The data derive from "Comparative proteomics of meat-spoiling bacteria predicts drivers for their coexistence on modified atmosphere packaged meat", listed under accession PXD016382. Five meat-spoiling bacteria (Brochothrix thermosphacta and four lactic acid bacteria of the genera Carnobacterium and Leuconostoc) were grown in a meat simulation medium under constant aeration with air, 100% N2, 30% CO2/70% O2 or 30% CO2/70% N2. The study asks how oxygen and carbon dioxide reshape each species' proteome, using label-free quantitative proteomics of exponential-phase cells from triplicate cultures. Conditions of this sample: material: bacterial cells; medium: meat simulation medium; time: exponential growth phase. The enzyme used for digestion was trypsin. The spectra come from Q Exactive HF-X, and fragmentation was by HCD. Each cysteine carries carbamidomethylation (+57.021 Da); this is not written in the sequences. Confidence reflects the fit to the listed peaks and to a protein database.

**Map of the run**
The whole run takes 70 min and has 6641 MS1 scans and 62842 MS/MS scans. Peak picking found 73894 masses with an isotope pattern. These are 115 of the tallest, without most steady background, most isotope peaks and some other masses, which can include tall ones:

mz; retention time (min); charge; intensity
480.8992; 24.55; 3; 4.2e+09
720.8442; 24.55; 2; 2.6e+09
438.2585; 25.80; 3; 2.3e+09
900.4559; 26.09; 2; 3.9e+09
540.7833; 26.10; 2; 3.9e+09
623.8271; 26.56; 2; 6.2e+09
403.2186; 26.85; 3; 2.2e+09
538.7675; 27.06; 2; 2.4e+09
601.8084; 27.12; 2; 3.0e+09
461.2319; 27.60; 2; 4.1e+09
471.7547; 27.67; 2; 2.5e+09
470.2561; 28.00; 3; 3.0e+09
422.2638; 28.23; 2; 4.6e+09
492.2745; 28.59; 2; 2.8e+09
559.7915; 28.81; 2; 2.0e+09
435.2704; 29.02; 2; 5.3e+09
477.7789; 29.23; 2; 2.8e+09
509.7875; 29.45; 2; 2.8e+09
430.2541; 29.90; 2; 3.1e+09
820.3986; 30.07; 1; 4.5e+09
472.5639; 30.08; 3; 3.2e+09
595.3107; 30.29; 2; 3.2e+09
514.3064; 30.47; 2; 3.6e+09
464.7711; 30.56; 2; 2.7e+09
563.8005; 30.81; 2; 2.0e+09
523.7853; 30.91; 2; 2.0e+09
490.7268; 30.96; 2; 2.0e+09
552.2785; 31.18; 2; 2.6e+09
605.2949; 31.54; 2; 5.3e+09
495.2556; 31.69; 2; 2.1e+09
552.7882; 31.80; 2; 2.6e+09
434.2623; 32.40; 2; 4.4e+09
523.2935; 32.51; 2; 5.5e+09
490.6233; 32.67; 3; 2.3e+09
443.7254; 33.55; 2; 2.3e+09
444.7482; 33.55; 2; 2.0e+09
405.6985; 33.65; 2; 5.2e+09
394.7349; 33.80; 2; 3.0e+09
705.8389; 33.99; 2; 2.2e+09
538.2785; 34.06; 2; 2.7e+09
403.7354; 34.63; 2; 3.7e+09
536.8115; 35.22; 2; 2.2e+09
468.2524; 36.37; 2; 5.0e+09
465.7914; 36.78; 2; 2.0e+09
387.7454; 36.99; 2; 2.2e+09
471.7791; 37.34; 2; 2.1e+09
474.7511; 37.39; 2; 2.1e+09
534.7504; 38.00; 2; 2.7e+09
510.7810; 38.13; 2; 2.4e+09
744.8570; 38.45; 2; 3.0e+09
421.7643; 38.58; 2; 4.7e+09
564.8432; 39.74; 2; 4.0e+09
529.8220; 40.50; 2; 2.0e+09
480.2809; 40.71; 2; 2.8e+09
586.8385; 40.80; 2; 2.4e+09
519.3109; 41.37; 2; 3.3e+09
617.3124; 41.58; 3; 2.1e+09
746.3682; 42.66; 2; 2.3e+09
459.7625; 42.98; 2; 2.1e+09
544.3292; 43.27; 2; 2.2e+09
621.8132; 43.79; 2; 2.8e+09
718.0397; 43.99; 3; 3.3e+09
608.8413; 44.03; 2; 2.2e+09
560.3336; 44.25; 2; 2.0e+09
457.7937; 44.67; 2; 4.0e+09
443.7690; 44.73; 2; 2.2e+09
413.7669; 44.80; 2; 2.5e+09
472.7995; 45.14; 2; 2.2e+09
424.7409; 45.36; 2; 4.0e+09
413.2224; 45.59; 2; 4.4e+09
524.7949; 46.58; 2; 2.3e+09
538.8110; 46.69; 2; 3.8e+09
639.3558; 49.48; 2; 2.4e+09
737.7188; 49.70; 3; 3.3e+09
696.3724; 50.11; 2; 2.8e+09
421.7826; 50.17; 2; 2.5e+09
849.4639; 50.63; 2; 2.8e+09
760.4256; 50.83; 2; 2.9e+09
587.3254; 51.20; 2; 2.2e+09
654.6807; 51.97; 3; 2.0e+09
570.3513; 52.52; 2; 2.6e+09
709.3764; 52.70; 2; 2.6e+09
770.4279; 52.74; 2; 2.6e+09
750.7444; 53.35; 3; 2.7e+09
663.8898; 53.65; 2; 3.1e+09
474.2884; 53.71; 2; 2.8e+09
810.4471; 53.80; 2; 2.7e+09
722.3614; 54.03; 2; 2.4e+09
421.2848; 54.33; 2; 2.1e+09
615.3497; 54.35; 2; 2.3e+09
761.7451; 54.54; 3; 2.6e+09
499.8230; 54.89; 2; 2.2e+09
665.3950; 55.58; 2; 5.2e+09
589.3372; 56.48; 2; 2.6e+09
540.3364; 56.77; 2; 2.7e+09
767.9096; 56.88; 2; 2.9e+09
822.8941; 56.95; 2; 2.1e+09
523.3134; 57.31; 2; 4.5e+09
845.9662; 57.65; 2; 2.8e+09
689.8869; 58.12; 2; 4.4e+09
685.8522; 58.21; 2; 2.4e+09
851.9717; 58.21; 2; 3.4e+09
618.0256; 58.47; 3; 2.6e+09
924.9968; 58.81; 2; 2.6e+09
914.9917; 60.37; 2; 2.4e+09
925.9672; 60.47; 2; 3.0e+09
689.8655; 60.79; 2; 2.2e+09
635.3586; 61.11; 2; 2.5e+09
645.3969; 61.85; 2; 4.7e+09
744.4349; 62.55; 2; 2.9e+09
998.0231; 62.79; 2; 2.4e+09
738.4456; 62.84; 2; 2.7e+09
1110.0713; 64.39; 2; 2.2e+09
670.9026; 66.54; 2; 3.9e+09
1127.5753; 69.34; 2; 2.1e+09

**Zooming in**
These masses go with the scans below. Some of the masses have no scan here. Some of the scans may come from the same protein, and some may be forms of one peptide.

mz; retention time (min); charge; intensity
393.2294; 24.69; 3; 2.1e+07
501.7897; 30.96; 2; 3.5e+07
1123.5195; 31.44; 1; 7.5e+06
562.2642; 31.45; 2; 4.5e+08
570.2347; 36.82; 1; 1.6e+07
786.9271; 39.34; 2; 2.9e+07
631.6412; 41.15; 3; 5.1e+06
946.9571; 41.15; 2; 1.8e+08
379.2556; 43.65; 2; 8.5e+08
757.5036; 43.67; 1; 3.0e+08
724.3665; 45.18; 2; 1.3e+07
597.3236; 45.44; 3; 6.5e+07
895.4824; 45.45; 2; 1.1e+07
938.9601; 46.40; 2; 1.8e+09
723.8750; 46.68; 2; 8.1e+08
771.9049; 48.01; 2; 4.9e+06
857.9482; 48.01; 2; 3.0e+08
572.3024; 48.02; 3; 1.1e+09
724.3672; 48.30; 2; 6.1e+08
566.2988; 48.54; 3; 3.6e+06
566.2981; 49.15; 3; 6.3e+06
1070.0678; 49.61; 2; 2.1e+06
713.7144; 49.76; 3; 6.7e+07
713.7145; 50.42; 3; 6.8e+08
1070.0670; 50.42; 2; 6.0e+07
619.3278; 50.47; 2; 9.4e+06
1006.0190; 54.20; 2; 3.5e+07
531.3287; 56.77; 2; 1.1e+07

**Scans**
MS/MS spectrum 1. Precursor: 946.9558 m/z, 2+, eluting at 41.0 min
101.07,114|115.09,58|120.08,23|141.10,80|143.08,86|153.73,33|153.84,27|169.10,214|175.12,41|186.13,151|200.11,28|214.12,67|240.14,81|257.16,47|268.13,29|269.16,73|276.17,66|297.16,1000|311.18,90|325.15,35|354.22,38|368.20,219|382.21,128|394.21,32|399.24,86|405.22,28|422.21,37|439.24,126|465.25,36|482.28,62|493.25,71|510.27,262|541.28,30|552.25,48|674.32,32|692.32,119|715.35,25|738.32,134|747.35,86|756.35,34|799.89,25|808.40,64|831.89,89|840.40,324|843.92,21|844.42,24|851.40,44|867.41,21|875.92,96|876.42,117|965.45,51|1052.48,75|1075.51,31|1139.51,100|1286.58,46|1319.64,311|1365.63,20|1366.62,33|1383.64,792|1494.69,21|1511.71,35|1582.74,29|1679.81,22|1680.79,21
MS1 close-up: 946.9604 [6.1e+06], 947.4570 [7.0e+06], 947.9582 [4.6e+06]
Leading candidate: AAAPAQPFSSNLGEM[Oxidation]ETR
Match probability: 0.99
Close rivals: none found
Source protein: Dihydrolipoamide acetyltransferase component of pyruvate dehydrogenase complex (RAK27_16750, A0AAW9K7Y3)
Fragment annotation: immonium Q at 101.07, a2 at 115.09, immonium F at 120.08, internal AP-CO at 141.10, b2 at 143.08, internal AP at 169.10, y1 at 175.12, a3 at 186.13, internal AQ at 200.11, b3 at 214.12, internal AAP at 240.14, y2 at 276.17, internal PAQ at 297.16, b4 at 311.18, a5 at 354.22, internal APAQ at 368.20, b5 at 382.21, internal PAQP at 394.21, y3 at 405.22, a6 at 482.28, b6-NH3 at 493.25, b6 at 510.27, internal PAQPF at 541.28, y4 at 552.25, y6-CH4SO at 674.32, y12²⁺ at 692.32, y6 at 738.32, y13-H2O²⁺ at 747.35, y13²⁺ at 756.35, y15-CH4SO²⁺ at 808.40, y15-NH3²⁺ at 831.89, y15²⁺ at 840.40, y16-CH4SO²⁺ at 843.92, y16-CH4SO²⁺ 13C at 844.42, y7 at 851.40, y16-NH3²⁺ at 867.41, y16²⁺ at 875.92, y16²⁺ 13C at 876.42, y8 at 965.45, y9 at 1052.48, y10-CH4SO at 1075.51, y10 at 1139.51, y11 at 1286.58, y12-CH4SO at 1319.64, y12-H2O at 1365.63, y12-NH3 at 1366.62, y12 at 1383.64, y13 at 1511.71, y14 at 1582.74

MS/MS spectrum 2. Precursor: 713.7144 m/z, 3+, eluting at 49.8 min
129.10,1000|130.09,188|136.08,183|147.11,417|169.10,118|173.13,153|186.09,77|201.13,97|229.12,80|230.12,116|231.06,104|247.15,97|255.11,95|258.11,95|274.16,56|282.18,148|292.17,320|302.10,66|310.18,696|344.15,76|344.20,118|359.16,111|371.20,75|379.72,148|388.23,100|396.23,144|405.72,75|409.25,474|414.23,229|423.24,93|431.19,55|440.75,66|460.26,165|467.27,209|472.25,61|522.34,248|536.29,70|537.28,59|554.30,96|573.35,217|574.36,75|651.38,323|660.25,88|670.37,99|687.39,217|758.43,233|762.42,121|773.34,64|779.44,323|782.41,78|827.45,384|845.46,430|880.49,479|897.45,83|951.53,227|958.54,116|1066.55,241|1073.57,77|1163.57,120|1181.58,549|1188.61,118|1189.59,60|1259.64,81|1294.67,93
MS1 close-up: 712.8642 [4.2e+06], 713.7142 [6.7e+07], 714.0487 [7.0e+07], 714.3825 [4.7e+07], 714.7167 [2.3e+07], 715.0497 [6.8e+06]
Leading candidate: KYPALNASIDDATQEIVYK
Match probability: 0.99
Close rivals: none found
Source protein: Dihydrolipoamide acetyltransferase component of pyruvate dehydrogenase complex (RAK27_16750, A0AAW9K7Y3)
Fragment annotation: y1-H2O at 129.10, y1-NH3 at 130.09, immonium Y at 136.08, y1 at 147.11, internal PA at 169.10, internal SI-CO at 173.13, internal NA at 186.09, internal SI at 201.13, internal ID at 229.12, internal TQ at 230.12, internal DD at 231.06, internal QE at 258.11, b2-H2O at 274.16, internal PAL at 282.18, b2 at 292.17, internal DDA at 302.10, y2 at 310.18, internal IDD at 344.15, b6²⁺ at 344.20, internal TQE at 359.16, internal QEI at 371.20, b7²⁺ at 379.72, internal PALN at 396.23, y3 at 409.25, b8-H2O²⁺ at 414.23, b8²⁺ at 423.24, internal SIDD at 431.19, y7²⁺ at 440.75, b4 at 460.26, y8-H2O²⁺ at 467.27, internal TQEI at 472.25, y4 at 522.34, internal PALNAS at 554.30, b5 at 573.35, y5 at 651.38, b6-NH3 at 670.37, b6 at 687.39, b7 at 758.43, y6-NH3 at 762.42, y6 at 779.44, b8-H2O at 827.45, b8 at 845.46, y7 at 880.49, y8 at 951.53, b9 at 958.54, y9 at 1066.55, b10 at 1073.57, y10-H2O at 1163.57, y10 at 1181.58, b11 at 1188.61, b12 at 1259.64, y11 at 1294.67

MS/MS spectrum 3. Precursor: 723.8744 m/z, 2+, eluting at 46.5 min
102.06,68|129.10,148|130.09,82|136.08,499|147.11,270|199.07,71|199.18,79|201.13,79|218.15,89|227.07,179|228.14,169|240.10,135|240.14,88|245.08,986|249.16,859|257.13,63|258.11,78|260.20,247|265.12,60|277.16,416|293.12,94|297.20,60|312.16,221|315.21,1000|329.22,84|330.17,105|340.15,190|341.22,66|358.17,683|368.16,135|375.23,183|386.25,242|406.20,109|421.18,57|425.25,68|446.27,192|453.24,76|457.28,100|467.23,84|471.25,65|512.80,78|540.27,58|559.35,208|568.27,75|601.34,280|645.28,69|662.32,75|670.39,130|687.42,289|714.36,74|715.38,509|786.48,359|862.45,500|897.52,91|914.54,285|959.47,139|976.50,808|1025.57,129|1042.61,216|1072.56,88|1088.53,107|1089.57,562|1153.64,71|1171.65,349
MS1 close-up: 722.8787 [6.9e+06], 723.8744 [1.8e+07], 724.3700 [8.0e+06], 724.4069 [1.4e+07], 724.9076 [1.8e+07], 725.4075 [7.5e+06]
Leading candidate: EDILNFNGSAAPAK
Match probability: 0.99
Close rivals: none found
Source protein: Dihydrolipoamide acetyltransferase component of pyruvate dehydrogenase complex (RAK27_16750, A0AAW9K7Y3)
Fragment annotation: a1 at 102.06, y1-H2O at 129.10, y1-NH3 at 130.09, y1 at 147.11, y2-NH3 at 201.13, y2 at 218.15, b2-H2O at 227.07, internal LN at 228.14, internal AAP at 240.14, b2 at 245.08, y3-H2O at 297.20, y3 at 315.21, a3 at 330.17, b3-H2O at 340.15, internal ILN at 341.22, b3 at 358.17, y4 at 386.25, b4-H2O at 453.24, y5 at 457.28, b4 at 471.25, b5-NH3 at 568.27, y7 at 601.34, b6-H2O at 714.36, y8 at 715.38, y9 at 862.45, y10-NH3 at 959.47, y10 at 976.50, y11-NH3 at 1072.56
Probable co-eluting peptide: LYEQQVQLADLK, 2+, precursor 724.41. Ions: y2 at 260.20, b2 at 277.16, y3 at 375.23, b3 at 406.20, y4 at 446.27, y5 at 559.35, y6 at 687.42, y7 at 786.48, y8 at 914.54, y9 at 1042.61, y10 at 1171.65

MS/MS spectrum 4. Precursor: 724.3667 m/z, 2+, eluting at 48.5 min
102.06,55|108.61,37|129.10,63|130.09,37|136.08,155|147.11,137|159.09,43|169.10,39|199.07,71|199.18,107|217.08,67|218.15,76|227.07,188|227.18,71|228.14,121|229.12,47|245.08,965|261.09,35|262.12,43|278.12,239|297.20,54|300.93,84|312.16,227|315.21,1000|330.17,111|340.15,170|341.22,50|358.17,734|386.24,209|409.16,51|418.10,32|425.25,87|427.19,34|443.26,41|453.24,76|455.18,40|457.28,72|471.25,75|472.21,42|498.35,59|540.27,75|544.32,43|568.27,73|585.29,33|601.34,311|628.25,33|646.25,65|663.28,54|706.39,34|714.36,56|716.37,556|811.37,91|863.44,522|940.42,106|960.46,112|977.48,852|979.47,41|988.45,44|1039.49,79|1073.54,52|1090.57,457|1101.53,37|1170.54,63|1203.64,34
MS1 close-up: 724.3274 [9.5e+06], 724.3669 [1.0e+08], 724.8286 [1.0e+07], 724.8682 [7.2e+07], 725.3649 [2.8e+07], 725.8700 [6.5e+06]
Compared with scan 3, this peptide measures about 0.98 Da heavier. Recurring here: that scan's b3, b4, y1, y2, y3, y4, y5 and y7. Moved by the same mass: that scan's y8 to 716.37, y9 to 863.44, y10 to 977.48.
Leading candidate: EDILNFN[Deamidated]GSAAPAK
Match probability: 0.99
Close rivals: none found
Source protein: Dihydrolipoamide acetyltransferase component of pyruvate dehydrogenase complex (RAK27_16750, A0AAW9K7Y3)
Fragment annotation: a1 at 102.06, y1-H2O at 129.10, y1-NH3 at 130.09, y1 at 147.11, internal AP at 169.10, internal IL-CO at 199.18, a2 at 217.08, y2 at 218.15, b2-H2O at 227.07, internal IL at 227.18, internal LN at 228.14, internal DI at 229.12, b2 at 245.08, internal NF at 262.12, y3-H2O at 297.20, y3 at 315.21, a3 at 330.17, b3-H2O at 340.15, internal ILN at 341.22, b3 at 358.17, y4 at 386.24, a4 at 443.26, b4-H2O at 453.24, y5 at 457.28, b4 at 471.25, y6 at 544.32, b5-NH3 at 568.27, b5 at 585.29, y7 at 601.34, b6-H2O at 714.36, y8 at 716.37, y9 at 863.44, y10-NH3 at 960.46, y10 at 977.48, y11-NH3 at 1073.54, y11 at 1090.57, y12 at 1203.64

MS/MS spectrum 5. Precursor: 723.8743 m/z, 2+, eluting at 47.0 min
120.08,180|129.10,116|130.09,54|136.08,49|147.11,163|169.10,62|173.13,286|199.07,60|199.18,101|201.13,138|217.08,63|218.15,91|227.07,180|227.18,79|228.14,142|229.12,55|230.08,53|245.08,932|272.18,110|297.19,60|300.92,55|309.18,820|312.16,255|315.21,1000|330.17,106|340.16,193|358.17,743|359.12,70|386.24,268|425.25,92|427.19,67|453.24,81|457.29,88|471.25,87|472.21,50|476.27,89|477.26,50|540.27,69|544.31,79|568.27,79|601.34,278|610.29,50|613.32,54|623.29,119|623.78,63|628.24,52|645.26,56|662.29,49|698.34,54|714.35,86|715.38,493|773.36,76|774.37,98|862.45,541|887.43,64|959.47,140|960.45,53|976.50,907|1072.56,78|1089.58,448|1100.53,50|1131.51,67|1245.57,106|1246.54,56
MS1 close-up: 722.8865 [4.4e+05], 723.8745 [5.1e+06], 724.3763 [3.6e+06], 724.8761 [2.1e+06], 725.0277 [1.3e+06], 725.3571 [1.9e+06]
The same precursor as scan 3 and at about the same time. Shared peaks include that scan's y2, y3, y4, y5, y7, y8, y9 and y10.
Leading candidate: EDILNFNGSAAPAK
Match probability: 0.99
Close rivals: none found
Source protein: Dihydrolipoamide acetyltransferase component of pyruvate dehydrogenase complex (RAK27_16750, A0AAW9K7Y3)
Fragment annotation: immonium F at 120.08, y1-H2O at 129.10, y1-NH3 at 130.09, y1 at 147.11, internal AP at 169.10, internal IL-CO at 199.18, y2-NH3 at 201.13, a2 at 217.08, y2 at 218.15, b2-H2O at 227.07, internal IL at 227.18, internal LN at 228.14, internal DI at 229.12, b2 at 245.08, y3 at 315.21, a3 at 330.17, b3-H2O at 340.16, b3 at 358.17, y4 at 386.24, b4-H2O at 453.24, y5 at 457.29, b4 at 471.25, y6 at 544.31, b5-NH3 at 568.27, y7 at 601.34, b6-H2O at 714.35, y8 at 715.38, y9 at 862.45, y10-NH3 at 959.47, y10 at 976.50, y11-NH3 at 1072.56, y11 at 1089.58

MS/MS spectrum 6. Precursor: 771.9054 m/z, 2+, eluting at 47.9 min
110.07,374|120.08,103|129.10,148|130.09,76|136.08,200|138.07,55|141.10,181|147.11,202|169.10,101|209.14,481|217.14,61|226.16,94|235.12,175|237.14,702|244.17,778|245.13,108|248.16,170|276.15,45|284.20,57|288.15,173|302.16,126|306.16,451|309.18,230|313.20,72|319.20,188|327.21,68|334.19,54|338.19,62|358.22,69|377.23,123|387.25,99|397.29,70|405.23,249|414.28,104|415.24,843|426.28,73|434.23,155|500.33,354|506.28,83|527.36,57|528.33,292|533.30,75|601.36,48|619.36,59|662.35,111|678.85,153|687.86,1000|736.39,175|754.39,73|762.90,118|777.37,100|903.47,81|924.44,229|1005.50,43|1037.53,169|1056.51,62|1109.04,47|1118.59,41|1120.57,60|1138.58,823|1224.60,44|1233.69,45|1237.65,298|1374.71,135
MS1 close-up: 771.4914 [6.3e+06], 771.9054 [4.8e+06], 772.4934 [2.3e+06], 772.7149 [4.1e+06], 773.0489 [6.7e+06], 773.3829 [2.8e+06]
Leading candidate: APHVTLFDEVDATK
Match probability: 0.99
Close rivals: none found
Source protein: Dihydrolipoamide acetyltransferase component of pyruvate dehydrogenase complex (RAK27_16750, A0AAW9K7Y3)
Fragment annotation: immonium H at 110.07, immonium F at 120.08, y1-H2O at 129.10, y1-NH3 at 130.09, a2 at 141.10, y1 at 147.11, b2 at 169.10, internal HV-CO at 209.14, internal PH at 235.12, internal HV at 237.14, y2 at 248.16, b3-H2O at 288.15, b3 at 306.16, y3 at 319.20, internal PHV at 334.19, internal HVT at 338.19, a4 at 377.23, b4 at 405.23, y4 at 434.23, b5 at 506.28, y5 at 533.30, b6-H2O at 601.36, b6 at 619.36, y6 at 662.35, y12-H2O²⁺ at 678.85, y12²⁺ at 687.86, y13²⁺ at 736.39, parent-H2O²⁺ at 762.90, y7 at 777.37, y8 at 924.44, y9 at 1037.53, y10-H2O at 1120.57, y10 at 1138.58, b11 at 1224.60, y11 at 1237.65, y12 at 1374.71

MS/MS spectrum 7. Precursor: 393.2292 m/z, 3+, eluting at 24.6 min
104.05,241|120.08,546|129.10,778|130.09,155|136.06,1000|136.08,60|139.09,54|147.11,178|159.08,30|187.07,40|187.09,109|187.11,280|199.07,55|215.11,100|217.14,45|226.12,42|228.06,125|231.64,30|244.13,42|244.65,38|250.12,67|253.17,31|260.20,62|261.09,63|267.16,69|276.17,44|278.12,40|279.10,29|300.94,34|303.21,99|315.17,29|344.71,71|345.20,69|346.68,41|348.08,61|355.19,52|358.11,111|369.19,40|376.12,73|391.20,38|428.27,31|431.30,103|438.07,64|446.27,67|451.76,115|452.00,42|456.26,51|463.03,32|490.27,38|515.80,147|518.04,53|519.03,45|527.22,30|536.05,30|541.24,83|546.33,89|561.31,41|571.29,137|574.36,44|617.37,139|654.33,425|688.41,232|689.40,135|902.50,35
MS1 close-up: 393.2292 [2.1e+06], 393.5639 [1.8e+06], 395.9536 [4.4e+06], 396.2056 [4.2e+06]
Leading candidate: FKDVAADKGVK
Match probability: 0.99
Close rivals: none found
Source protein: Dihydrolipoamide acetyltransferase component of pyruvate dehydrogenase complex (RAK27_16750, A0AAW9K7Y3)
Fragment annotation: immonium F at 120.08, y1-H2O at 129.10, y1-NH3 at 130.09, y1 at 147.11, b2 at 276.17, y3 at 303.21, internal ADK at 315.17, y7²⁺ at 344.71, b3 at 391.20, y4 at 431.30, y9²⁺ at 451.76, b4 at 490.27, y10²⁺ at 515.80, y5 at 546.33, b5 at 561.31, y6 at 617.37, y7 at 688.41, y9 at 902.50

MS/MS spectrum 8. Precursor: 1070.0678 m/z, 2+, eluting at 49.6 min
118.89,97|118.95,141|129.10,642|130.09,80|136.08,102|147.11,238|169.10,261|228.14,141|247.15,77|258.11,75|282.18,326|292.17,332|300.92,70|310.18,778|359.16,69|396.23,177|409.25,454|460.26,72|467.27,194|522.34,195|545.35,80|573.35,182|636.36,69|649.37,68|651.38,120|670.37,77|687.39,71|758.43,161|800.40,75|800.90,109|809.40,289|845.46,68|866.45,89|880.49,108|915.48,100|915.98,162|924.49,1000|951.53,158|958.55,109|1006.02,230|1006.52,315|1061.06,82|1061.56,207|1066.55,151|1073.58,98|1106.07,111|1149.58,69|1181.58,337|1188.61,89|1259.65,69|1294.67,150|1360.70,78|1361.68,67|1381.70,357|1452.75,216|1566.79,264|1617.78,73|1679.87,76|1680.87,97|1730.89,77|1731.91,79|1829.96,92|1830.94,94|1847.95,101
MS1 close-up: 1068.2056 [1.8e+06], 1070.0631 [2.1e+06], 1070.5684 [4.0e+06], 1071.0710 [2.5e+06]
Same neutral mass as scan 2, at another charge and at about the same time. Shared peaks include that scan's y3, y4, y5, y7, y8, y9, y10 and y11.
Leading candidate: KYPALNASIDDATQEIVYK
Match probability: 0.99
Close rivals: none found
Source protein: Dihydrolipoamide acetyltransferase component of pyruvate dehydrogenase complex (RAK27_16750, A0AAW9K7Y3)
Fragment annotation: y1-H2O at 129.10, y1-NH3 at 130.09, immonium Y at 136.08, y1 at 147.11, internal PA at 169.10, internal LN at 228.14, internal QE at 258.11, internal PAL at 282.18, b2 at 292.17, y2 at 310.18, internal TQE at 359.16, internal PALN at 396.23, y3 at 409.25, b4 at 460.26, internal PALNA at 467.27, y4 at 522.34, a5 at 545.35, b5 at 573.35, y5 at 651.38, b6-NH3 at 670.37, b6 at 687.39, b7 at 758.43, b15-H2O²⁺ at 800.40, b15-H2O²⁺ 13C at 800.90, b15²⁺ at 809.40, b8 at 845.46, y7 at 880.49, b17²⁺ at 915.48, y17-NH3²⁺ at 915.98, y17²⁺ at 924.49, y8 at 951.53, b9 at 958.55, y18²⁺ at 1006.02, y18²⁺ 13C at 1006.52, parent-H2O²⁺ at 1061.06, parent-NH3²⁺ at 1061.56, y9 at 1066.55, b10 at 1073.58, y10 at 1181.58, b11 at 1188.61, b12 at 1259.65, y11 at 1294.67, b13 at 1360.70, y12 at 1381.70, y13 at 1452.75, y14 at 1566.79, b15 at 1617.78, y15 at 1679.87, y15 13C at 1680.87, b16 at 1730.89, b17 at 1829.96, y17-NH3 at 1830.94, y17 at 1847.95

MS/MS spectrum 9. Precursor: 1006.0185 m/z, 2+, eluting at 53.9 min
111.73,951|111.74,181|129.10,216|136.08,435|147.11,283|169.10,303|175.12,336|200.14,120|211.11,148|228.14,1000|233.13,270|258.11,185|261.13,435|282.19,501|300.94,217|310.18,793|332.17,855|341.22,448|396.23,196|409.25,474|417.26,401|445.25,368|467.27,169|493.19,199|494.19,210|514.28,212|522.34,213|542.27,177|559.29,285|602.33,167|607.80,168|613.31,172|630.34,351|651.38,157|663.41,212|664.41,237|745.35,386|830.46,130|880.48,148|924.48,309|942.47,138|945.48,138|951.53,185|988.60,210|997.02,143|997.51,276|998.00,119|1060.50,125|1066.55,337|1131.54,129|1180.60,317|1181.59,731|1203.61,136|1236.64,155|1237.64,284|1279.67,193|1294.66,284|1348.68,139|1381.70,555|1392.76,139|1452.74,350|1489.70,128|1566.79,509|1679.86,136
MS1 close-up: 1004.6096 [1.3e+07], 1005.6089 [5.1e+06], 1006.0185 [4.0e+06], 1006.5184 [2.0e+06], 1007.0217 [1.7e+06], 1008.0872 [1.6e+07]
Relative to scan 8, this peptide measures about 128.10 Da lighter. Recurring here: that scan's y9, y10, y11, y12, y13, y14, y15 and y17²⁺. Moved by the same mass: that scan's b4 to 332.17 (b3 here), b5 to 445.25 (b4 here), b6 to 559.29 (b5 here), b7 to 630.34 (b6 here), b9 to 830.46 (b8 here).
Leading candidate: YPALNASIDDATQEIVYK
Match probability: 0.99
Close rivals: none found
Source protein: Dihydrolipoamide acetyltransferase component of pyruvate dehydrogenase complex (RAK27_16750, A0AAW9K7Y3)
Fragment annotation: y1-H2O at 129.10, immonium Y at 136.08, y1 at 147.11, internal PA at 169.10, internal LN-CO at 200.14, internal LN at 228.14, a2 at 233.13, internal QE at 258.11, b2 at 261.13, internal PAL at 282.19, y2 at 310.18, b3 at 332.17, internal PALN at 396.23, y3 at 409.25, a4 at 417.26, b4 at 445.25, internal PALNA at 467.27, y4 at 522.34, b5-NH3 at 542.27, b5 at 559.29, b6-NH3 at 613.31, b6 at 630.34, y5 at 651.38, b8 at 830.46, y7 at 880.48, y17²⁺ at 924.48, b9 at 945.48, y8 at 951.53, parent-H2O²⁺ at 997.02, parent-NH3²⁺ at 997.51, b10 at 1060.50, y9 at 1066.55, b11 at 1131.54, y10 at 1181.59, y11 at 1294.66, y12 at 1381.70, y13 at 1452.74, b14 at 1489.70, y14 at 1566.79, y15 at 1679.86

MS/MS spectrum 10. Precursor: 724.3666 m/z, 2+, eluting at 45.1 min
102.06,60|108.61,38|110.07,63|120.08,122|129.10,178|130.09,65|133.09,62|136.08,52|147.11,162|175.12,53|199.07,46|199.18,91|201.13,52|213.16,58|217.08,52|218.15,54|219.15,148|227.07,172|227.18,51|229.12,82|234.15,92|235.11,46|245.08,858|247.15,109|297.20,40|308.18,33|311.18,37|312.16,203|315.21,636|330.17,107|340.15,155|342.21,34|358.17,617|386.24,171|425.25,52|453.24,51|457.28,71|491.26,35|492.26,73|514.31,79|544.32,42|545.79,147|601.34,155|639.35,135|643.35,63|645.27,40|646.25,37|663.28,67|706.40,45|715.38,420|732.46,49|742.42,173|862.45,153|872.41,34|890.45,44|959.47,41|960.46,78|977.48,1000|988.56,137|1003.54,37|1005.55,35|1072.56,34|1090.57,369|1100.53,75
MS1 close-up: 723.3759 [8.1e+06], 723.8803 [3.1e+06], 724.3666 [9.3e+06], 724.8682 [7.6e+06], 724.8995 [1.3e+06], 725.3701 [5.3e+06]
The same precursor as scan 4, but 3 min earlier. A modification may sit on another residue here, which would move the fragments between the two sites. Shared peaks include that scan's y2, y3, y4, y5, y6, y7, y10 and y11.
Leading candidate: EDILN[Deamidated]FNGSAAPAK
Match probability: 0.99
Close rivals: none found
Source protein: Dihydrolipoamide acetyltransferase component of pyruvate dehydrogenase complex (RAK27_16750, A0AAW9K7Y3)
Fragment annotation: a1 at 102.06, immonium F at 120.08, y1-H2O at 129.10, y1-NH3 at 130.09, y1 at 147.11, internal IL-CO at 199.18, y2-NH3 at 201.13, a2 at 217.08, y2 at 218.15, b2-H2O at 227.07, internal IL at 227.18, internal DI at 229.12, b2 at 245.08, y3-H2O at 297.20, internal AAPA at 311.18, y3 at 315.21, a3 at 330.17, b3-H2O at 340.15, internal DIL at 342.21, b3 at 358.17, y4 at 386.24, b4-H2O at 453.24, y5 at 457.28, y6 at 544.32, y11²⁺ at 545.79, y7 at 601.34, y8 at 715.38, y9 at 862.45, y10-H2O at 959.47, y10-NH3 at 960.46, y10 at 977.48, y11-H2O at 1072.56, y11 at 1090.57

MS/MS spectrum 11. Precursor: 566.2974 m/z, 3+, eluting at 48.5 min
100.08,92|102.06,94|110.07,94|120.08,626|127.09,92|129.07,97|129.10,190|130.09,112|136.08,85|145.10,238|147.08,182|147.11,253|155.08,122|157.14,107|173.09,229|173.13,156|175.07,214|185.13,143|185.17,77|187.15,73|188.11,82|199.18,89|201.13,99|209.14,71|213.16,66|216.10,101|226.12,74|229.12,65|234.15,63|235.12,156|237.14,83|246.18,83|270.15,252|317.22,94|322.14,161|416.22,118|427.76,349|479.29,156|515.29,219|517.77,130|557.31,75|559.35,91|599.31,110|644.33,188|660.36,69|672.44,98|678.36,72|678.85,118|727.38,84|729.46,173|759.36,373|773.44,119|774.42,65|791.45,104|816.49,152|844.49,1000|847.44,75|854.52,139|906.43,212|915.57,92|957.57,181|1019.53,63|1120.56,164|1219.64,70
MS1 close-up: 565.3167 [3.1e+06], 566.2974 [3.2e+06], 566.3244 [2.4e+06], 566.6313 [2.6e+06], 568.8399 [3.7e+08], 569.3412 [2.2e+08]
Leading candidate: ATAPHVTLFDEVD[Dehydrated]ATK
Match probability: 0.50
Close rivals: ATAPHVTLFDEVDAT[Dehydrated]K (confidence 0.35)
Source protein: Dihydrolipoamide acetyltransferase component of pyruvate dehydrogenase complex (RAK27_16750, A0AAW9K7Y3)
Fragment annotation for the leading candidate: immonium E at 102.06, immonium H at 110.07, immonium F at 120.08, y1-H2O at 129.10, y1-NH3 at 130.09, a2 at 145.10, y1 at 147.11, b2-H2O at 155.08, b2 at 173.09, b3-H2O at 226.12, internal TAP at 270.15, y4 at 416.22, y5 at 515.29, y6 at 644.33, b7-H2O at 660.36, b7 at 678.36, y12²⁺ at 678.85, y13²⁺ at 727.38, y7 at 759.36, b8-H2O at 773.44, b8 at 791.45, y8 at 906.43, y10 at 1120.56, y11 at 1219.64

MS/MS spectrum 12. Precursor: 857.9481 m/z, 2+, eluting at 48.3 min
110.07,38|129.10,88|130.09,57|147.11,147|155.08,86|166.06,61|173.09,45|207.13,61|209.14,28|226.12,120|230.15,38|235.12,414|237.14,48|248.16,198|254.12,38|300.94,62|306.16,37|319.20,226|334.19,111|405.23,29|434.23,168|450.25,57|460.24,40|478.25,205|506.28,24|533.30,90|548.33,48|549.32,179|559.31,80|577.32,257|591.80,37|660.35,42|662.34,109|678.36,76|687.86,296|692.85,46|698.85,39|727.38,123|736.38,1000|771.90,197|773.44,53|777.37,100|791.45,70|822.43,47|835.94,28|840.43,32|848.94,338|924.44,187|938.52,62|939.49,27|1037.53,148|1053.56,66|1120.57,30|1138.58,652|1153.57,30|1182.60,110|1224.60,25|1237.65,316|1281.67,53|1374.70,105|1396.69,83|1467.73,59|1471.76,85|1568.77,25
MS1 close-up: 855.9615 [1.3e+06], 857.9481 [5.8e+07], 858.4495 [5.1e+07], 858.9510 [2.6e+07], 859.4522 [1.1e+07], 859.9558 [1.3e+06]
Against scan 6, this peptide measures about 172.09 Da heavier. The two peak together, so the shorter may have broken off the longer in the ion source. Recurring here: scan 6's y7, y8, y9, y10, y11, y12, y12²⁺ and y13²⁺. Shifted by that mass: scan 6's b3 to 478.25 (b5 here), b4 to 577.32 (b6 here), b5 to 678.36 (b7 here), b6 to 791.45 (b8 here), b11 to 1396.69 (b13 here).
Leading candidate: ATAPHVTLFDEVDATK
Match probability: 0.99
Close rivals: none found
Source protein: Dihydrolipoamide acetyltransferase component of pyruvate dehydrogenase complex (RAK27_16750, A0AAW9K7Y3)
Fragment annotation: immonium H at 110.07, y1-H2O at 129.10, y1-NH3 at 130.09, y1 at 147.11, b2-H2O at 155.08, b2 at 173.09, internal PH-CO at 207.13, internal HV-CO at 209.14, b3-H2O at 226.12, y2-H2O at 230.15, internal PH at 235.12, internal HV at 237.14, y2 at 248.16, internal APH at 306.16, y3 at 319.20, internal PHV at 334.19, internal APHV at 405.23, y4 at 434.23, a5 at 450.25, b5-H2O at 460.24, b5 at 478.25, y5 at 533.30, internal PHVTL at 548.33, a6 at 549.32, b6-H2O at 559.31, b6 at 577.32, b11²⁺ at 591.80, b7-H2O at 660.35, y6 at 662.34, b7 at 678.36, y12²⁺ at 687.86, b13²⁺ at 698.85, y13-H2O²⁺ at 727.38, y13²⁺ at 736.38, y14²⁺ at 771.90, b8-H2O at 773.44, y7 at 777.37, b8 at 791.45, y15²⁺ at 822.43, parent-H2O²⁺ at 848.94, y8 at 924.44, b9 at 938.52, y9 at 1037.53, b10 at 1053.56, y10-H2O at 1120.57, y10 at 1138.58, b11 at 1182.60, y11 at 1237.65, b12 at 1281.67, y12 at 1374.70, b13 at 1396.69, b14 at 1467.73, y13 at 1471.76, b15 at 1568.77

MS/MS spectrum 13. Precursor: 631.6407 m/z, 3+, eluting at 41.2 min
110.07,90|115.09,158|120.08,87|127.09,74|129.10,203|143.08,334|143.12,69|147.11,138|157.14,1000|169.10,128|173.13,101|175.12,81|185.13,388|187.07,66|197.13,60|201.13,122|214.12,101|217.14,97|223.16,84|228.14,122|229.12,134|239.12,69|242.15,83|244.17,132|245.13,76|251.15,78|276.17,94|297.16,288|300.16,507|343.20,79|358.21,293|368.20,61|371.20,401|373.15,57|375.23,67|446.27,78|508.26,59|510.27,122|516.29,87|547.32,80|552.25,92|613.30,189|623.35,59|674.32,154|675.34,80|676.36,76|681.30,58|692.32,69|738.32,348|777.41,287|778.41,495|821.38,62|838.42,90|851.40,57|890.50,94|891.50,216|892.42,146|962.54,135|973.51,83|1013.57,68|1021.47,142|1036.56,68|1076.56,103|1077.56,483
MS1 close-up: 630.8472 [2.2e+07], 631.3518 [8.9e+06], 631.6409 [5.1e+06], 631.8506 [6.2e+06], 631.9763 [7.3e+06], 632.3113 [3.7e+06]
The same neutral mass as scan 1, in a different charge state and at about the same time. The peaks in common include that scan's b2, b3, b6, y1, y4, y6, y7 and y12²⁺.
Leading candidate: AAAPAQPFSSNLGEM[Oxidation]ETR
Match probability: 0.99
Close rivals: none found
Source protein: Dihydrolipoamide acetyltransferase component of pyruvate dehydrogenase complex (RAK27_16750, A0AAW9K7Y3)
Fragment annotation: a2 at 115.09, immonium F at 120.08, b2 at 143.08, y1 at 175.12, b3 at 214.12, b6 at 510.27, y4 at 552.25, y6-CH4SO at 674.32, y5 at 681.30, y12²⁺ at 692.32, y6 at 738.32, y7 at 851.40
Probable co-eluting peptide: AIDAITETAVEK, 2+, precursor 630.85. Ions: y1 at 147.11, b2 at 185.13, b3 at 300.16, b4 at 371.20, y3 at 375.23, y5 at 547.32, y6 at 676.36, y7 at 777.41, y8 at 890.50, y10 at 1076.56

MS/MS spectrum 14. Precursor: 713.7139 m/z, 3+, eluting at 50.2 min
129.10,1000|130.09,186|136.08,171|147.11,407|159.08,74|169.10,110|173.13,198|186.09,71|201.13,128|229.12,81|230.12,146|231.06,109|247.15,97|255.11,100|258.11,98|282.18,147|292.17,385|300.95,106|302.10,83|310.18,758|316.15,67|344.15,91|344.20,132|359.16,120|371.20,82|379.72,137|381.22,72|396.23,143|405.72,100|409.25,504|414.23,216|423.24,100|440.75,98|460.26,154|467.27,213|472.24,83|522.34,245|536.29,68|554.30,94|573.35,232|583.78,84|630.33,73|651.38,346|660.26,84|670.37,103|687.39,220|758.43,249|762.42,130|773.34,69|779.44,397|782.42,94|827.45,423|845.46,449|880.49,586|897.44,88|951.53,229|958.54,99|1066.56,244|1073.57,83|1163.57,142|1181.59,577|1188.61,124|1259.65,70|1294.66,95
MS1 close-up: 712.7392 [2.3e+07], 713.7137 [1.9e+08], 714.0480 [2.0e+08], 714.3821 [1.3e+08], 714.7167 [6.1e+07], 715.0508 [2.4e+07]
Same neutral mass as scan 8, in a different charge state. The peaks in common include scan 8's y3, y4, y5, y7, y8, y9, y10 and y11.
Leading candidate: KYPALNASIDDATQEIVYK
Match probability: 0.99
Close rivals: none found
Source protein: Dihydrolipoamide acetyltransferase component of pyruvate dehydrogenase complex (RAK27_16750, A0AAW9K7Y3)
Fragment annotation: y1-H2O at 129.10, y1-NH3 at 130.09, immonium Y at 136.08, y1 at 147.11, internal AS at 159.08, internal PA at 169.10, internal SI-CO at 173.13, internal NA at 186.09, internal SI at 201.13, internal ID at 229.12, internal TQ at 230.12, internal DD at 231.06, internal QE at 258.11, internal PAL at 282.18, b2 at 292.17, internal DDA at 302.10, y2 at 310.18, internal SID at 316.15, internal IDD at 344.15, b6²⁺ at 344.20, internal TQE at 359.16, internal QEI at 371.20, b7²⁺ at 379.72, y6-H2O²⁺ at 381.22, internal PALN at 396.23, y3 at 409.25, b8-H2O²⁺ at 414.23, b8²⁺ at 423.24, y7²⁺ at 440.75, b4 at 460.26, internal PALNA at 467.27, internal TQEI at 472.24, y4 at 522.34, internal PALNAS at 554.30, b5 at 573.35, b12²⁺ at 630.33, y5 at 651.38, b6-NH3 at 670.37, b6 at 687.39, b7 at 758.43, y6-NH3 at 762.42, y6 at 779.44, b8-H2O at 827.45, b8 at 845.46, y7 at 880.49, y8 at 951.53, b9 at 958.54, y9 at 1066.56, b10 at 1073.57, y10-H2O at 1163.57, y10 at 1181.59, b11 at 1188.61, b12 at 1259.65, y11 at 1294.66

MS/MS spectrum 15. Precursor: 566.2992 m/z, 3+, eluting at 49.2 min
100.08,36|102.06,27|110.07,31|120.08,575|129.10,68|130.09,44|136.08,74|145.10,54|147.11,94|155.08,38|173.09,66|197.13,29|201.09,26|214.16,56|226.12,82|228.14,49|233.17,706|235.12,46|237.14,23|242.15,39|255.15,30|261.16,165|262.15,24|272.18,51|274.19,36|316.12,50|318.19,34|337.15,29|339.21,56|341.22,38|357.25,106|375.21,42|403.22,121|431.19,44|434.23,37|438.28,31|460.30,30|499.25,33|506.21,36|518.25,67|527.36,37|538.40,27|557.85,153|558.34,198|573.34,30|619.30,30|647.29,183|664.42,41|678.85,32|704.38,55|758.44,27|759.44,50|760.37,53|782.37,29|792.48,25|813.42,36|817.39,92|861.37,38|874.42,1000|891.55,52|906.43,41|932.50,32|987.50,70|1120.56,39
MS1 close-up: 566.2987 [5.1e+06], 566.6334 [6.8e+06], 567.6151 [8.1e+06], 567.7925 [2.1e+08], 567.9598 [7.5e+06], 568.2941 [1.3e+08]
Leading candidate: ATAPHVTLFD[Dehydrated]EVDATK
Match probability: 0.25
Close rivals: ATAPHVTLFDE[Dehydrated]VDATK (confidence 0.10)
Source protein: Dihydrolipoamide acetyltransferase component of pyruvate dehydrogenase complex (RAK27_16750, A0AAW9K7Y3), if the peptide is right
Fragment annotation for the leading candidate: immonium E at 102.06, immonium H at 110.07, immonium F at 120.08, y1-H2O at 129.10, y1-NH3 at 130.09, a2 at 145.10, y1 at 147.11, b2-H2O at 155.08, b2 at 173.09, b3-H2O at 226.12, y4 at 434.23, y12²⁺ at 678.85, y15²⁺ at 813.42, y8 at 906.43, y10 at 1120.56

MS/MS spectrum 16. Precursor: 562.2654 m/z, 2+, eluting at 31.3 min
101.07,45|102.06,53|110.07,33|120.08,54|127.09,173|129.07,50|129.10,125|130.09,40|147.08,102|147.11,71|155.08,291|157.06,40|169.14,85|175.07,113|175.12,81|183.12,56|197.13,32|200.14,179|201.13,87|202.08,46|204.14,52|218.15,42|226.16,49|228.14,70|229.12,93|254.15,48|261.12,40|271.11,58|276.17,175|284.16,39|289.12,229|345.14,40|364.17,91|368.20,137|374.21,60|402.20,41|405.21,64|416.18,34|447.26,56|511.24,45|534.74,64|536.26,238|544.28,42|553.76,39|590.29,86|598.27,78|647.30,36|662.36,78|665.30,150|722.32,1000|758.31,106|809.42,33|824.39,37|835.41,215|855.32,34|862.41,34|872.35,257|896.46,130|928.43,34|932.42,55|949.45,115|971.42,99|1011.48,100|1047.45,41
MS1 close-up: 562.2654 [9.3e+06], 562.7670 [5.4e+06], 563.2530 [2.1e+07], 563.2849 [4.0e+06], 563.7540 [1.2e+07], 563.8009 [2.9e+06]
Relative to scan 1, this peptide measures about 769.38 Da lighter. Recurring here: that scan's y1, y2 and y3.
Leading candidate: SSNLGEMETR
Match probability: 0.99
Close rivals: none found
Source protein: Dihydrolipoamide acetyltransferase component of pyruvate dehydrogenase complex (RAK27_16750, A0AAW9K7Y3)
Fragment annotation: immonium E at 102.06, a2 at 147.08, b2-H2O at 157.06, b2 at 175.07, y1 at 175.12, internal NL-CO at 200.14, internal SN at 202.08, internal NL at 228.14, a3 at 261.12, b3-H2O at 271.11, y2 at 276.17, b3 at 289.12, a4 at 374.21, b4 at 402.20, y3 at 405.21, y4 at 536.26, y5 at 665.30, y6 at 722.32, y7 at 835.41, y8-NH3 at 932.42, y8 at 949.45

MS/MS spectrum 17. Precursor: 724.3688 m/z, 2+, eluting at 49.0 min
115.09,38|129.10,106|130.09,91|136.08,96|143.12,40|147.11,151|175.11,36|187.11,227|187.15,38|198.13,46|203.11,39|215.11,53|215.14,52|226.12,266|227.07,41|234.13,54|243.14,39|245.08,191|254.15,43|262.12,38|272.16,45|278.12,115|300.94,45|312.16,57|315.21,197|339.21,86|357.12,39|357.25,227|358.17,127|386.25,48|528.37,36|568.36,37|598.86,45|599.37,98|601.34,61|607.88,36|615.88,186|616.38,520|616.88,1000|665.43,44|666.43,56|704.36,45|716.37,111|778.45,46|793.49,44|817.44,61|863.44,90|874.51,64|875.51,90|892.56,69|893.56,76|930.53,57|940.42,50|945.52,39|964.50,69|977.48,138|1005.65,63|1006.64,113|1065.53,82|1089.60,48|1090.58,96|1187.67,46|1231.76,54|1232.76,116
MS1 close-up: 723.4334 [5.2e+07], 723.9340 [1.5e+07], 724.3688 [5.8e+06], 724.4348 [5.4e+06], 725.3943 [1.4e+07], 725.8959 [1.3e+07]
The same precursor as scan 4 and at about the same time. Recurring here: scan 4's b3, y1, y3, y4, y7, y8, y9 and y10.
Leading candidate: EDILNFN[Deamidated]GSAAPAK
Match probability: 0.99
Close rivals: none found
Source protein: Dihydrolipoamide acetyltransferase component of pyruvate dehydrogenase complex (RAK27_16750, A0AAW9K7Y3)
Fragment annotation: y1-H2O at 129.10, y1-NH3 at 130.09, y1 at 147.11, b2-H2O at 227.07, b2 at 245.08, y3 at 315.21, b3 at 358.17, y4 at 386.25, y7 at 601.34, y8 at 716.37, y9 at 863.44, y10 at 977.48

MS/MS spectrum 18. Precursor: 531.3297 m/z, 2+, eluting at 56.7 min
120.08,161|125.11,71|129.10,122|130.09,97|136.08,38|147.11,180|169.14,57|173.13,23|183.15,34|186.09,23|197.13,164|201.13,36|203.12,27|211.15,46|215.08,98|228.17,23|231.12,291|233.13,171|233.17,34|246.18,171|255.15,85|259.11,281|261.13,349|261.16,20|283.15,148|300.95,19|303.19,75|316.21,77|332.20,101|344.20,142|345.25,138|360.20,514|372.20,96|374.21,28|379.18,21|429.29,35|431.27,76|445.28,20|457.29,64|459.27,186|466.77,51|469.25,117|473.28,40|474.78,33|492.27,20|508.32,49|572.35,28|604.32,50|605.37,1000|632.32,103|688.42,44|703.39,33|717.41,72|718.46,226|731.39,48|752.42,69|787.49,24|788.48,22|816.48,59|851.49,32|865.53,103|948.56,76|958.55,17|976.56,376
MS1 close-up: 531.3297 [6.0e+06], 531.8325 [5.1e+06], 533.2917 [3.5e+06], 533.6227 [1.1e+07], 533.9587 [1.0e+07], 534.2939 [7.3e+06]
Leading candidate: LT[Dehydrated]FLPYVVK
Match probability: 0.90
Close rivals: none found
Source protein: Dihydrolipoamide acetyltransferase component of pyruvate dehydrogenase complex (RAK27_16750, A0AAW9K7Y3)
Fragment annotation: immonium F at 120.08, y1-H2O at 129.10, y1-NH3 at 130.09, immonium Y at 136.08, y1 at 147.11, a2 at 169.14, internal LP-CO at 183.15, b2 at 197.13, internal T[Dehydrated]F-CO at 203.12, internal LP at 211.15, y2-H2O at 228.17, internal T[Dehydrated]F at 231.12, internal PY-CO at 233.13, internal FL-CO at 233.17, y2 at 246.18, internal PY at 261.13, internal FL at 261.16, y5²⁺ at 303.19, a3 at 316.21, b3 at 344.20, y3 at 345.25, internal PYV at 360.20, internal LPY at 374.21, a4 at 429.29, b4 at 457.29, internal PYVV at 459.27, internal LPYV at 473.28, y4 at 508.32, y5 at 605.37, b6 at 717.41, y6 at 718.46, a7 at 788.48, b7 at 816.48, y7 at 865.53, y8 at 948.56

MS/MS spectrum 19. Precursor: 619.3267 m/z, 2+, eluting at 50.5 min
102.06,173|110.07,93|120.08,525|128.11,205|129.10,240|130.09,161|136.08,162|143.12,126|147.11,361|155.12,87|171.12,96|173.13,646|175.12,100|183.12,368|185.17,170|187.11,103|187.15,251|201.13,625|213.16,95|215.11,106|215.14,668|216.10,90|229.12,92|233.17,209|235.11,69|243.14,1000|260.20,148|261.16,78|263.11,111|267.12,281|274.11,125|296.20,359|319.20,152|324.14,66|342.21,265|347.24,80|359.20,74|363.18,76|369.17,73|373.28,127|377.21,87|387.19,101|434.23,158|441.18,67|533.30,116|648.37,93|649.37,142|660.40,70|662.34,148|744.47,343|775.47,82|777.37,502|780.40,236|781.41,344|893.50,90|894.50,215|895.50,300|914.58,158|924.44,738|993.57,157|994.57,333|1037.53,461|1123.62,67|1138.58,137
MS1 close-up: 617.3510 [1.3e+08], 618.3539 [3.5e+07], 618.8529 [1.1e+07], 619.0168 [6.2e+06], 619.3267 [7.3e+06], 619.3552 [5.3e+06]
Relative to scan 6, the neutral mass is about 305.16 Da lighter. The peaks in common include scan 6's y3, y4, y5, y6, y7, y8, y9 and y10. Moved by the same mass: that scan's b5 to 201.13 (b2 here).
Leading candidate: VTLFDEVDATK
Match probability: 0.99
Close rivals: none found
Source protein: Dihydrolipoamide acetyltransferase component of pyruvate dehydrogenase complex (RAK27_16750, A0AAW9K7Y3)
Fragment annotation: immonium E at 102.06, immonium F at 120.08, y1-H2O at 129.10, y1-NH3 at 130.09, y1 at 147.11, a2 at 173.13, b2-H2O at 183.12, b2 at 201.13, b3-H2O at 296.20, y3 at 319.20, internal VDAT at 387.19, y4 at 434.23, y5 at 533.30, y6 at 662.34, y7 at 777.37, y8 at 924.44, y9 at 1037.53, y10 at 1138.58

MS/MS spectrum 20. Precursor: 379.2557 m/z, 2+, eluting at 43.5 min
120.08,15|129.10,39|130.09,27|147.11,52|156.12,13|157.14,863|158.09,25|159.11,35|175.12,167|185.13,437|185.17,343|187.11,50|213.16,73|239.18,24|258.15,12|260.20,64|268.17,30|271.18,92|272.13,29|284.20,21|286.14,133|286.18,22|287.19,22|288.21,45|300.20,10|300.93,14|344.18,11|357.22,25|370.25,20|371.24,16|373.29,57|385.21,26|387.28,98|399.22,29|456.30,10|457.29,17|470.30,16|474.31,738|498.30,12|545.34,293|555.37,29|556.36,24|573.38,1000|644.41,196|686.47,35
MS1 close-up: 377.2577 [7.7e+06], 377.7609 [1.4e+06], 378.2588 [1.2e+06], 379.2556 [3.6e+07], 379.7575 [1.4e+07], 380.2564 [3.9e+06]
Leading candidate: ALVSVLR
Match probability: 0.99
Close rivals: none found
Source protein: Dihydrolipoamide acetyltransferase component of pyruvate dehydrogenase complex (RAK27_16750, A0AAW9K7Y3)
Fragment annotation: a2 at 157.14, y1-NH3 at 158.09, internal VS-CO at 159.11, y1 at 175.12, b2 at 185.13, internal LV-CO at 185.17, internal VS at 187.11, internal LV at 213.16, internal VSV-H2O at 268.17, y2-NH3 at 271.18, b3 at 284.20, internal VSV at 286.18, y5²⁺ at 287.19, y2 at 288.21, internal LVS at 300.20, parent-H2O²⁺ at 370.25, b4 at 371.24, y3 at 387.28, y4-H2O at 456.30, y4-NH3 at 457.29, b5 at 470.30, y4 at 474.31, y5-H2O at 555.37, y5-NH3 at 556.36, y5 at 573.38, y6 at 686.47

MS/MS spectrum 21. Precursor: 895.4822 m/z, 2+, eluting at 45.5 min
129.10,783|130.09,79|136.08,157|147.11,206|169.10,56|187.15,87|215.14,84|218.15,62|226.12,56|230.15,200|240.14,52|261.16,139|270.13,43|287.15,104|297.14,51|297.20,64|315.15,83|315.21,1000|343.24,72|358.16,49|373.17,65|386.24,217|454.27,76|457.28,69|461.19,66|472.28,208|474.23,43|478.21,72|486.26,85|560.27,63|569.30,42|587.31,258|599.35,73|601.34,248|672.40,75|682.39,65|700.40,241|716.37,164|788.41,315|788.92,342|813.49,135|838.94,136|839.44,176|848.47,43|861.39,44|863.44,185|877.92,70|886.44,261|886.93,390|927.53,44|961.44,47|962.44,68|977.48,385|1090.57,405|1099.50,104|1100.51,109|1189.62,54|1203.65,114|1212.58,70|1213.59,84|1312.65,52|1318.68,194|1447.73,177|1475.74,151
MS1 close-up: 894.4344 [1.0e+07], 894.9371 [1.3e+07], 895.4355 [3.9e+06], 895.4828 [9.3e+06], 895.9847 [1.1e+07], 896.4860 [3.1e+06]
Against scan 17, this peptide measures about 342.23 Da heavier. Shared peaks include scan 17's y1, y3, y4, y7, y8, y9 and y10. Shifted by that mass: that scan's b2 to 587.31 (b5 here), b3 to 700.40 (b6 here).
Leading candidate: ITKEDILNFN[Deamidated]GSAAPAK
Match probability: 0.99
Close rivals: none found
Source protein: Dihydrolipoamide acetyltransferase component of pyruvate dehydrogenase complex (RAK27_16750, A0AAW9K7Y3)
Fragment annotation: y1-H2O at 129.10, y1-NH3 at 130.09, y1 at 147.11, internal AP at 169.10, a2 at 187.15, b2 at 215.14, y2 at 218.15, internal TK at 230.15, internal AAP at 240.14, y3-H2O at 297.20, y3 at 315.21, b3 at 343.24, internal EDI at 358.16, internal KED at 373.17, y4 at 386.24, b4-H2O at 454.27, y5 at 457.28, b4 at 472.28, internal TKED at 474.23, internal KEDI at 486.26, b5-H2O at 569.30, b5 at 587.31, y7 at 601.34, a6 at 672.40, b6-H2O at 682.39, b6 at 700.40, y8 at 716.37, y15²⁺ at 788.41, y15²⁺ 13C at 788.92, b7 at 813.49, y16²⁺ at 838.94, y16²⁺ 13C at 839.44, y9 at 863.44, b8 at 927.53, y10 at 977.48, y11 at 1090.57, b10 at 1189.62, y12 at 1203.65, y13 at 1318.68, y14 at 1447.73, b14 at 1475.74

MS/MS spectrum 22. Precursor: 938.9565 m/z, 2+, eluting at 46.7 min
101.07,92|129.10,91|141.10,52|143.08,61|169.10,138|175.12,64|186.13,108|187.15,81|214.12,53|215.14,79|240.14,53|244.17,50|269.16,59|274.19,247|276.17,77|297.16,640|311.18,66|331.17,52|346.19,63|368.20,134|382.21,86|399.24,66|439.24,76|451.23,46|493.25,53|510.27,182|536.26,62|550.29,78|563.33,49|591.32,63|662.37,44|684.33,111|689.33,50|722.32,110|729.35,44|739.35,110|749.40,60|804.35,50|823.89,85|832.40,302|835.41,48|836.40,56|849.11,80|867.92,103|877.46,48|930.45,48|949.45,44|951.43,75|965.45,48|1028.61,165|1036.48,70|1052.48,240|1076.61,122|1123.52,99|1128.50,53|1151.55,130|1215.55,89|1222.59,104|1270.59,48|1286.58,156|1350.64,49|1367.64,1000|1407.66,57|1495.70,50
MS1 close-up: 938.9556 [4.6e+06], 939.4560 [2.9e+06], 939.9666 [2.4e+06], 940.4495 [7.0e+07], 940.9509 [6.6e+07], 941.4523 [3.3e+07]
Relative to scan 1, this peptide measures about 16.00 Da lighter. The peaks in common include that scan's b2, b3, b4, b5, b6, y1 and y2. Moved by the same mass: that scan's y4 to 536.26, y6 to 722.32, y7 to 835.41, y8 to 949.45, y9 to 1036.48.
Leading candidate: AAAPAQPFSSNLGEMETR
Match probability: 0.99
Close rivals: none found
Source protein: Dihydrolipoamide acetyltransferase component of pyruvate dehydrogenase complex (RAK27_16750, A0AAW9K7Y3)
Fragment annotation: immonium Q at 101.07, internal AP-CO at 141.10, b2 at 143.08, internal AP at 169.10, y1 at 175.12, a3 at 186.13, b3 at 214.12, internal AAP at 240.14, y2 at 276.17, internal PAQ at 297.16, b4 at 311.18, internal APAQ at 368.20, b5 at 382.21, b6-NH3 at 493.25, b6 at 510.27, y4 at 536.26, y12²⁺ at 684.33, y6 at 722.32, y13-H2O²⁺ at 739.35, y15-NH3²⁺ at 823.89, y15²⁺ at 832.40, y7 at 835.41, y16²⁺ at 867.92, parent-NH3²⁺ at 930.45, y8 at 949.45, y9 at 1036.48, y10 at 1123.52, y11 at 1270.59, y12 at 1367.64, y13 at 1495.70

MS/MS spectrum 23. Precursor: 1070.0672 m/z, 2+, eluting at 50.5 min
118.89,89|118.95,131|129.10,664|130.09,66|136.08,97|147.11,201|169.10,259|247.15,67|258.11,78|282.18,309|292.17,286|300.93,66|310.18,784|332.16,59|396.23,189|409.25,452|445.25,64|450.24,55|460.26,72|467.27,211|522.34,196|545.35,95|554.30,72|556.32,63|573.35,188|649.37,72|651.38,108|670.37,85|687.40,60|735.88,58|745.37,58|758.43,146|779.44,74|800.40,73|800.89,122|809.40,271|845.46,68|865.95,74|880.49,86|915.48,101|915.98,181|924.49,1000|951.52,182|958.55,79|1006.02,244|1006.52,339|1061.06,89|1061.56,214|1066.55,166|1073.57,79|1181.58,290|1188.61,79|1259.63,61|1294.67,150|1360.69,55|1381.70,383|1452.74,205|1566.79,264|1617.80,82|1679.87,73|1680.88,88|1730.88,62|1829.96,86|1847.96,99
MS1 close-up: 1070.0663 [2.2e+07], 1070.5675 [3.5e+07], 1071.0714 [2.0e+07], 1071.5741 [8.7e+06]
Same neutral mass as scan 14, in a different charge state and at about the same time. Recurring here: scan 14's y4, y5, y6, y7, y8, y9, y10 and y11.
Leading candidate: KYPALNASIDDATQEIVYK
Match probability: 0.99
Close rivals: none found
Source protein: Dihydrolipoamide acetyltransferase component of pyruvate dehydrogenase complex (RAK27_16750, A0AAW9K7Y3)
Fragment annotation: y1-H2O at 129.10, y1-NH3 at 130.09, immonium Y at 136.08, y1 at 147.11, internal PA at 169.10, internal QE at 258.11, internal PAL at 282.18, b2 at 292.17, y2 at 310.18, internal YPA at 332.16, internal PALN at 396.23, y3 at 409.25, internal YPAL at 445.25, b4 at 460.26, internal PALNA at 467.27, y4 at 522.34, a5 at 545.35, internal PALNAS at 554.30, b5-NH3 at 556.32, b5 at 573.35, y5 at 651.38, b6-NH3 at 670.37, b6 at 687.40, b14-H2O²⁺ at 735.88, b7 at 758.43, y6 at 779.44, b15-H2O²⁺ at 800.40, b15-NH3²⁺ at 800.89, b15²⁺ at 809.40, b8 at 845.46, b16²⁺ at 865.95, y7 at 880.49, b17²⁺ at 915.48, y17-NH3²⁺ at 915.98, y17²⁺ at 924.49, y8 at 951.52, b9 at 958.55, y18²⁺ at 1006.02, y18²⁺ 13C at 1006.52, parent-H2O²⁺ at 1061.06, parent-NH3²⁺ at 1061.56, y9 at 1066.55, b10 at 1073.57, y10 at 1181.58, b11 at 1188.61, b12 at 1259.63, y11 at 1294.67, b13 at 1360.69, y12 at 1381.70, y13 at 1452.74, y14 at 1566.79, b15 at 1617.80, y15 at 1679.87, y15 13C at 1680.88, b16 at 1730.88, b17 at 1829.96, y17 at 1847.96

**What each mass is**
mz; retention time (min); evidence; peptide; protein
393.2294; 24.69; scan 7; FKDVAADKGVK; Dihydrolipoamide acetyltransferase component of pyruvate dehydrogenase complex (A0AAW9K7Y3)
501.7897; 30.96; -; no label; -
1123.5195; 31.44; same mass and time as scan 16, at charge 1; SSNLGEMETR; Dihydrolipoamide acetyltransferase component of pyruvate dehydrogenase complex (A0AAW9K7Y3)
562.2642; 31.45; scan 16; SSNLGEMETR; Dihydrolipoamide acetyltransferase component of pyruvate dehydrogenase complex (A0AAW9K7Y3)
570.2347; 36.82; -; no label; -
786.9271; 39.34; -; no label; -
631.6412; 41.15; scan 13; AAAPAQPFSSNLGEM[Oxidation]ETR; Dihydrolipoamide acetyltransferase component of pyruvate dehydrogenase complex (A0AAW9K7Y3)
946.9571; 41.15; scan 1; AAAPAQPFSSNLGEM[Oxidation]ETR; Dihydrolipoamide acetyltransferase component of pyruvate dehydrogenase complex (A0AAW9K7Y3)
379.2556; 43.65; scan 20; ALVSVLR; Dihydrolipoamide acetyltransferase component of pyruvate dehydrogenase complex (A0AAW9K7Y3)
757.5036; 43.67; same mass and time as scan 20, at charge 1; ALVSVLR; Dihydrolipoamide acetyltransferase component of pyruvate dehydrogenase complex (A0AAW9K7Y3)
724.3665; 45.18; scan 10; EDILN[Deamidated]FNGSAAPAK; Dihydrolipoamide acetyltransferase component of pyruvate dehydrogenase complex (A0AAW9K7Y3)
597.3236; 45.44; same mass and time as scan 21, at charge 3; ITKEDILNFN[Deamidated]GSAAPAK; Dihydrolipoamide acetyltransferase component of pyruvate dehydrogenase complex (A0AAW9K7Y3)
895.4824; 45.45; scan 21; ITKEDILNFN[Deamidated]GSAAPAK; Dihydrolipoamide acetyltransferase component of pyruvate dehydrogenase complex (A0AAW9K7Y3)
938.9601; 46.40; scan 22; AAAPAQPFSSNLGEMETR; Dihydrolipoamide acetyltransferase component of pyruvate dehydrogenase complex (A0AAW9K7Y3)
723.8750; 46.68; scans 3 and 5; EDILNFNGSAAPAK; Dihydrolipoamide acetyltransferase component of pyruvate dehydrogenase complex (A0AAW9K7Y3)
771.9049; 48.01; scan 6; APHVTLFDEVDATK; Dihydrolipoamide acetyltransferase component of pyruvate dehydrogenase complex (A0AAW9K7Y3)
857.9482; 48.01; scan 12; ATAPHVTLFDEVDATK; Dihydrolipoamide acetyltransferase component of pyruvate dehydrogenase complex (A0AAW9K7Y3)
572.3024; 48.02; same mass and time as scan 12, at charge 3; ATAPHVTLFDEVDATK; Dihydrolipoamide acetyltransferase component of pyruvate dehydrogenase complex (A0AAW9K7Y3)
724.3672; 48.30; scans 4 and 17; EDILNFN[Deamidated]GSAAPAK; Dihydrolipoamide acetyltransferase component of pyruvate dehydrogenase complex (A0AAW9K7Y3)
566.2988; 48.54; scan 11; ATAPHVTLFDEVD[Dehydrated]ATK (site uncertain); Dihydrolipoamide acetyltransferase component of pyruvate dehydrogenase complex (A0AAW9K7Y3)
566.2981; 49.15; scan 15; ATAPHVTLFD[Dehydrated]EVDATK (only a guess); Dihydrolipoamide acetyltransferase component of pyruvate dehydrogenase complex (A0AAW9K7Y3), if the peptide is right
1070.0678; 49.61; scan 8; KYPALNASIDDATQEIVYK; Dihydrolipoamide acetyltransferase component of pyruvate dehydrogenase complex (A0AAW9K7Y3)
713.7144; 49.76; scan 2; KYPALNASIDDATQEIVYK; Dihydrolipoamide acetyltransferase component of pyruvate dehydrogenase complex (A0AAW9K7Y3)
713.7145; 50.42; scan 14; KYPALNASIDDATQEIVYK; Dihydrolipoamide acetyltransferase component of pyruvate dehydrogenase complex (A0AAW9K7Y3)
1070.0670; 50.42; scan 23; KYPALNASIDDATQEIVYK; Dihydrolipoamide acetyltransferase component of pyruvate dehydrogenase complex (A0AAW9K7Y3)
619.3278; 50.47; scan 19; VTLFDEVDATK; Dihydrolipoamide acetyltransferase component of pyruvate dehydrogenase complex (A0AAW9K7Y3)
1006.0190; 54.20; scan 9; YPALNASIDDATQEIVYK; Dihydrolipoamide acetyltransferase component of pyruvate dehydrogenase complex (A0AAW9K7Y3)
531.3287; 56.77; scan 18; LT[Dehydrated]FLPYVVK; Dihydrolipoamide acetyltransferase component of pyruvate dehydrogenase complex (A0AAW9K7Y3)

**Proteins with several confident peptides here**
- Scans 1, 2, 3, 4, 5, 6, 7, 8, 9, 10, 11, 12, 13, 14, 16, 17, 18, 19, 20, 21, 22 and 23: 12 peptides of Dihydrolipoamide acetyltransferase component of pyruvate dehydrogenase complex (RAK27_16750, A0AAW9K7Y3). These scans cover residues 261-277, 296-313, 332-347 and 355-400 of its 542 residues. Scan 15 may belong here too.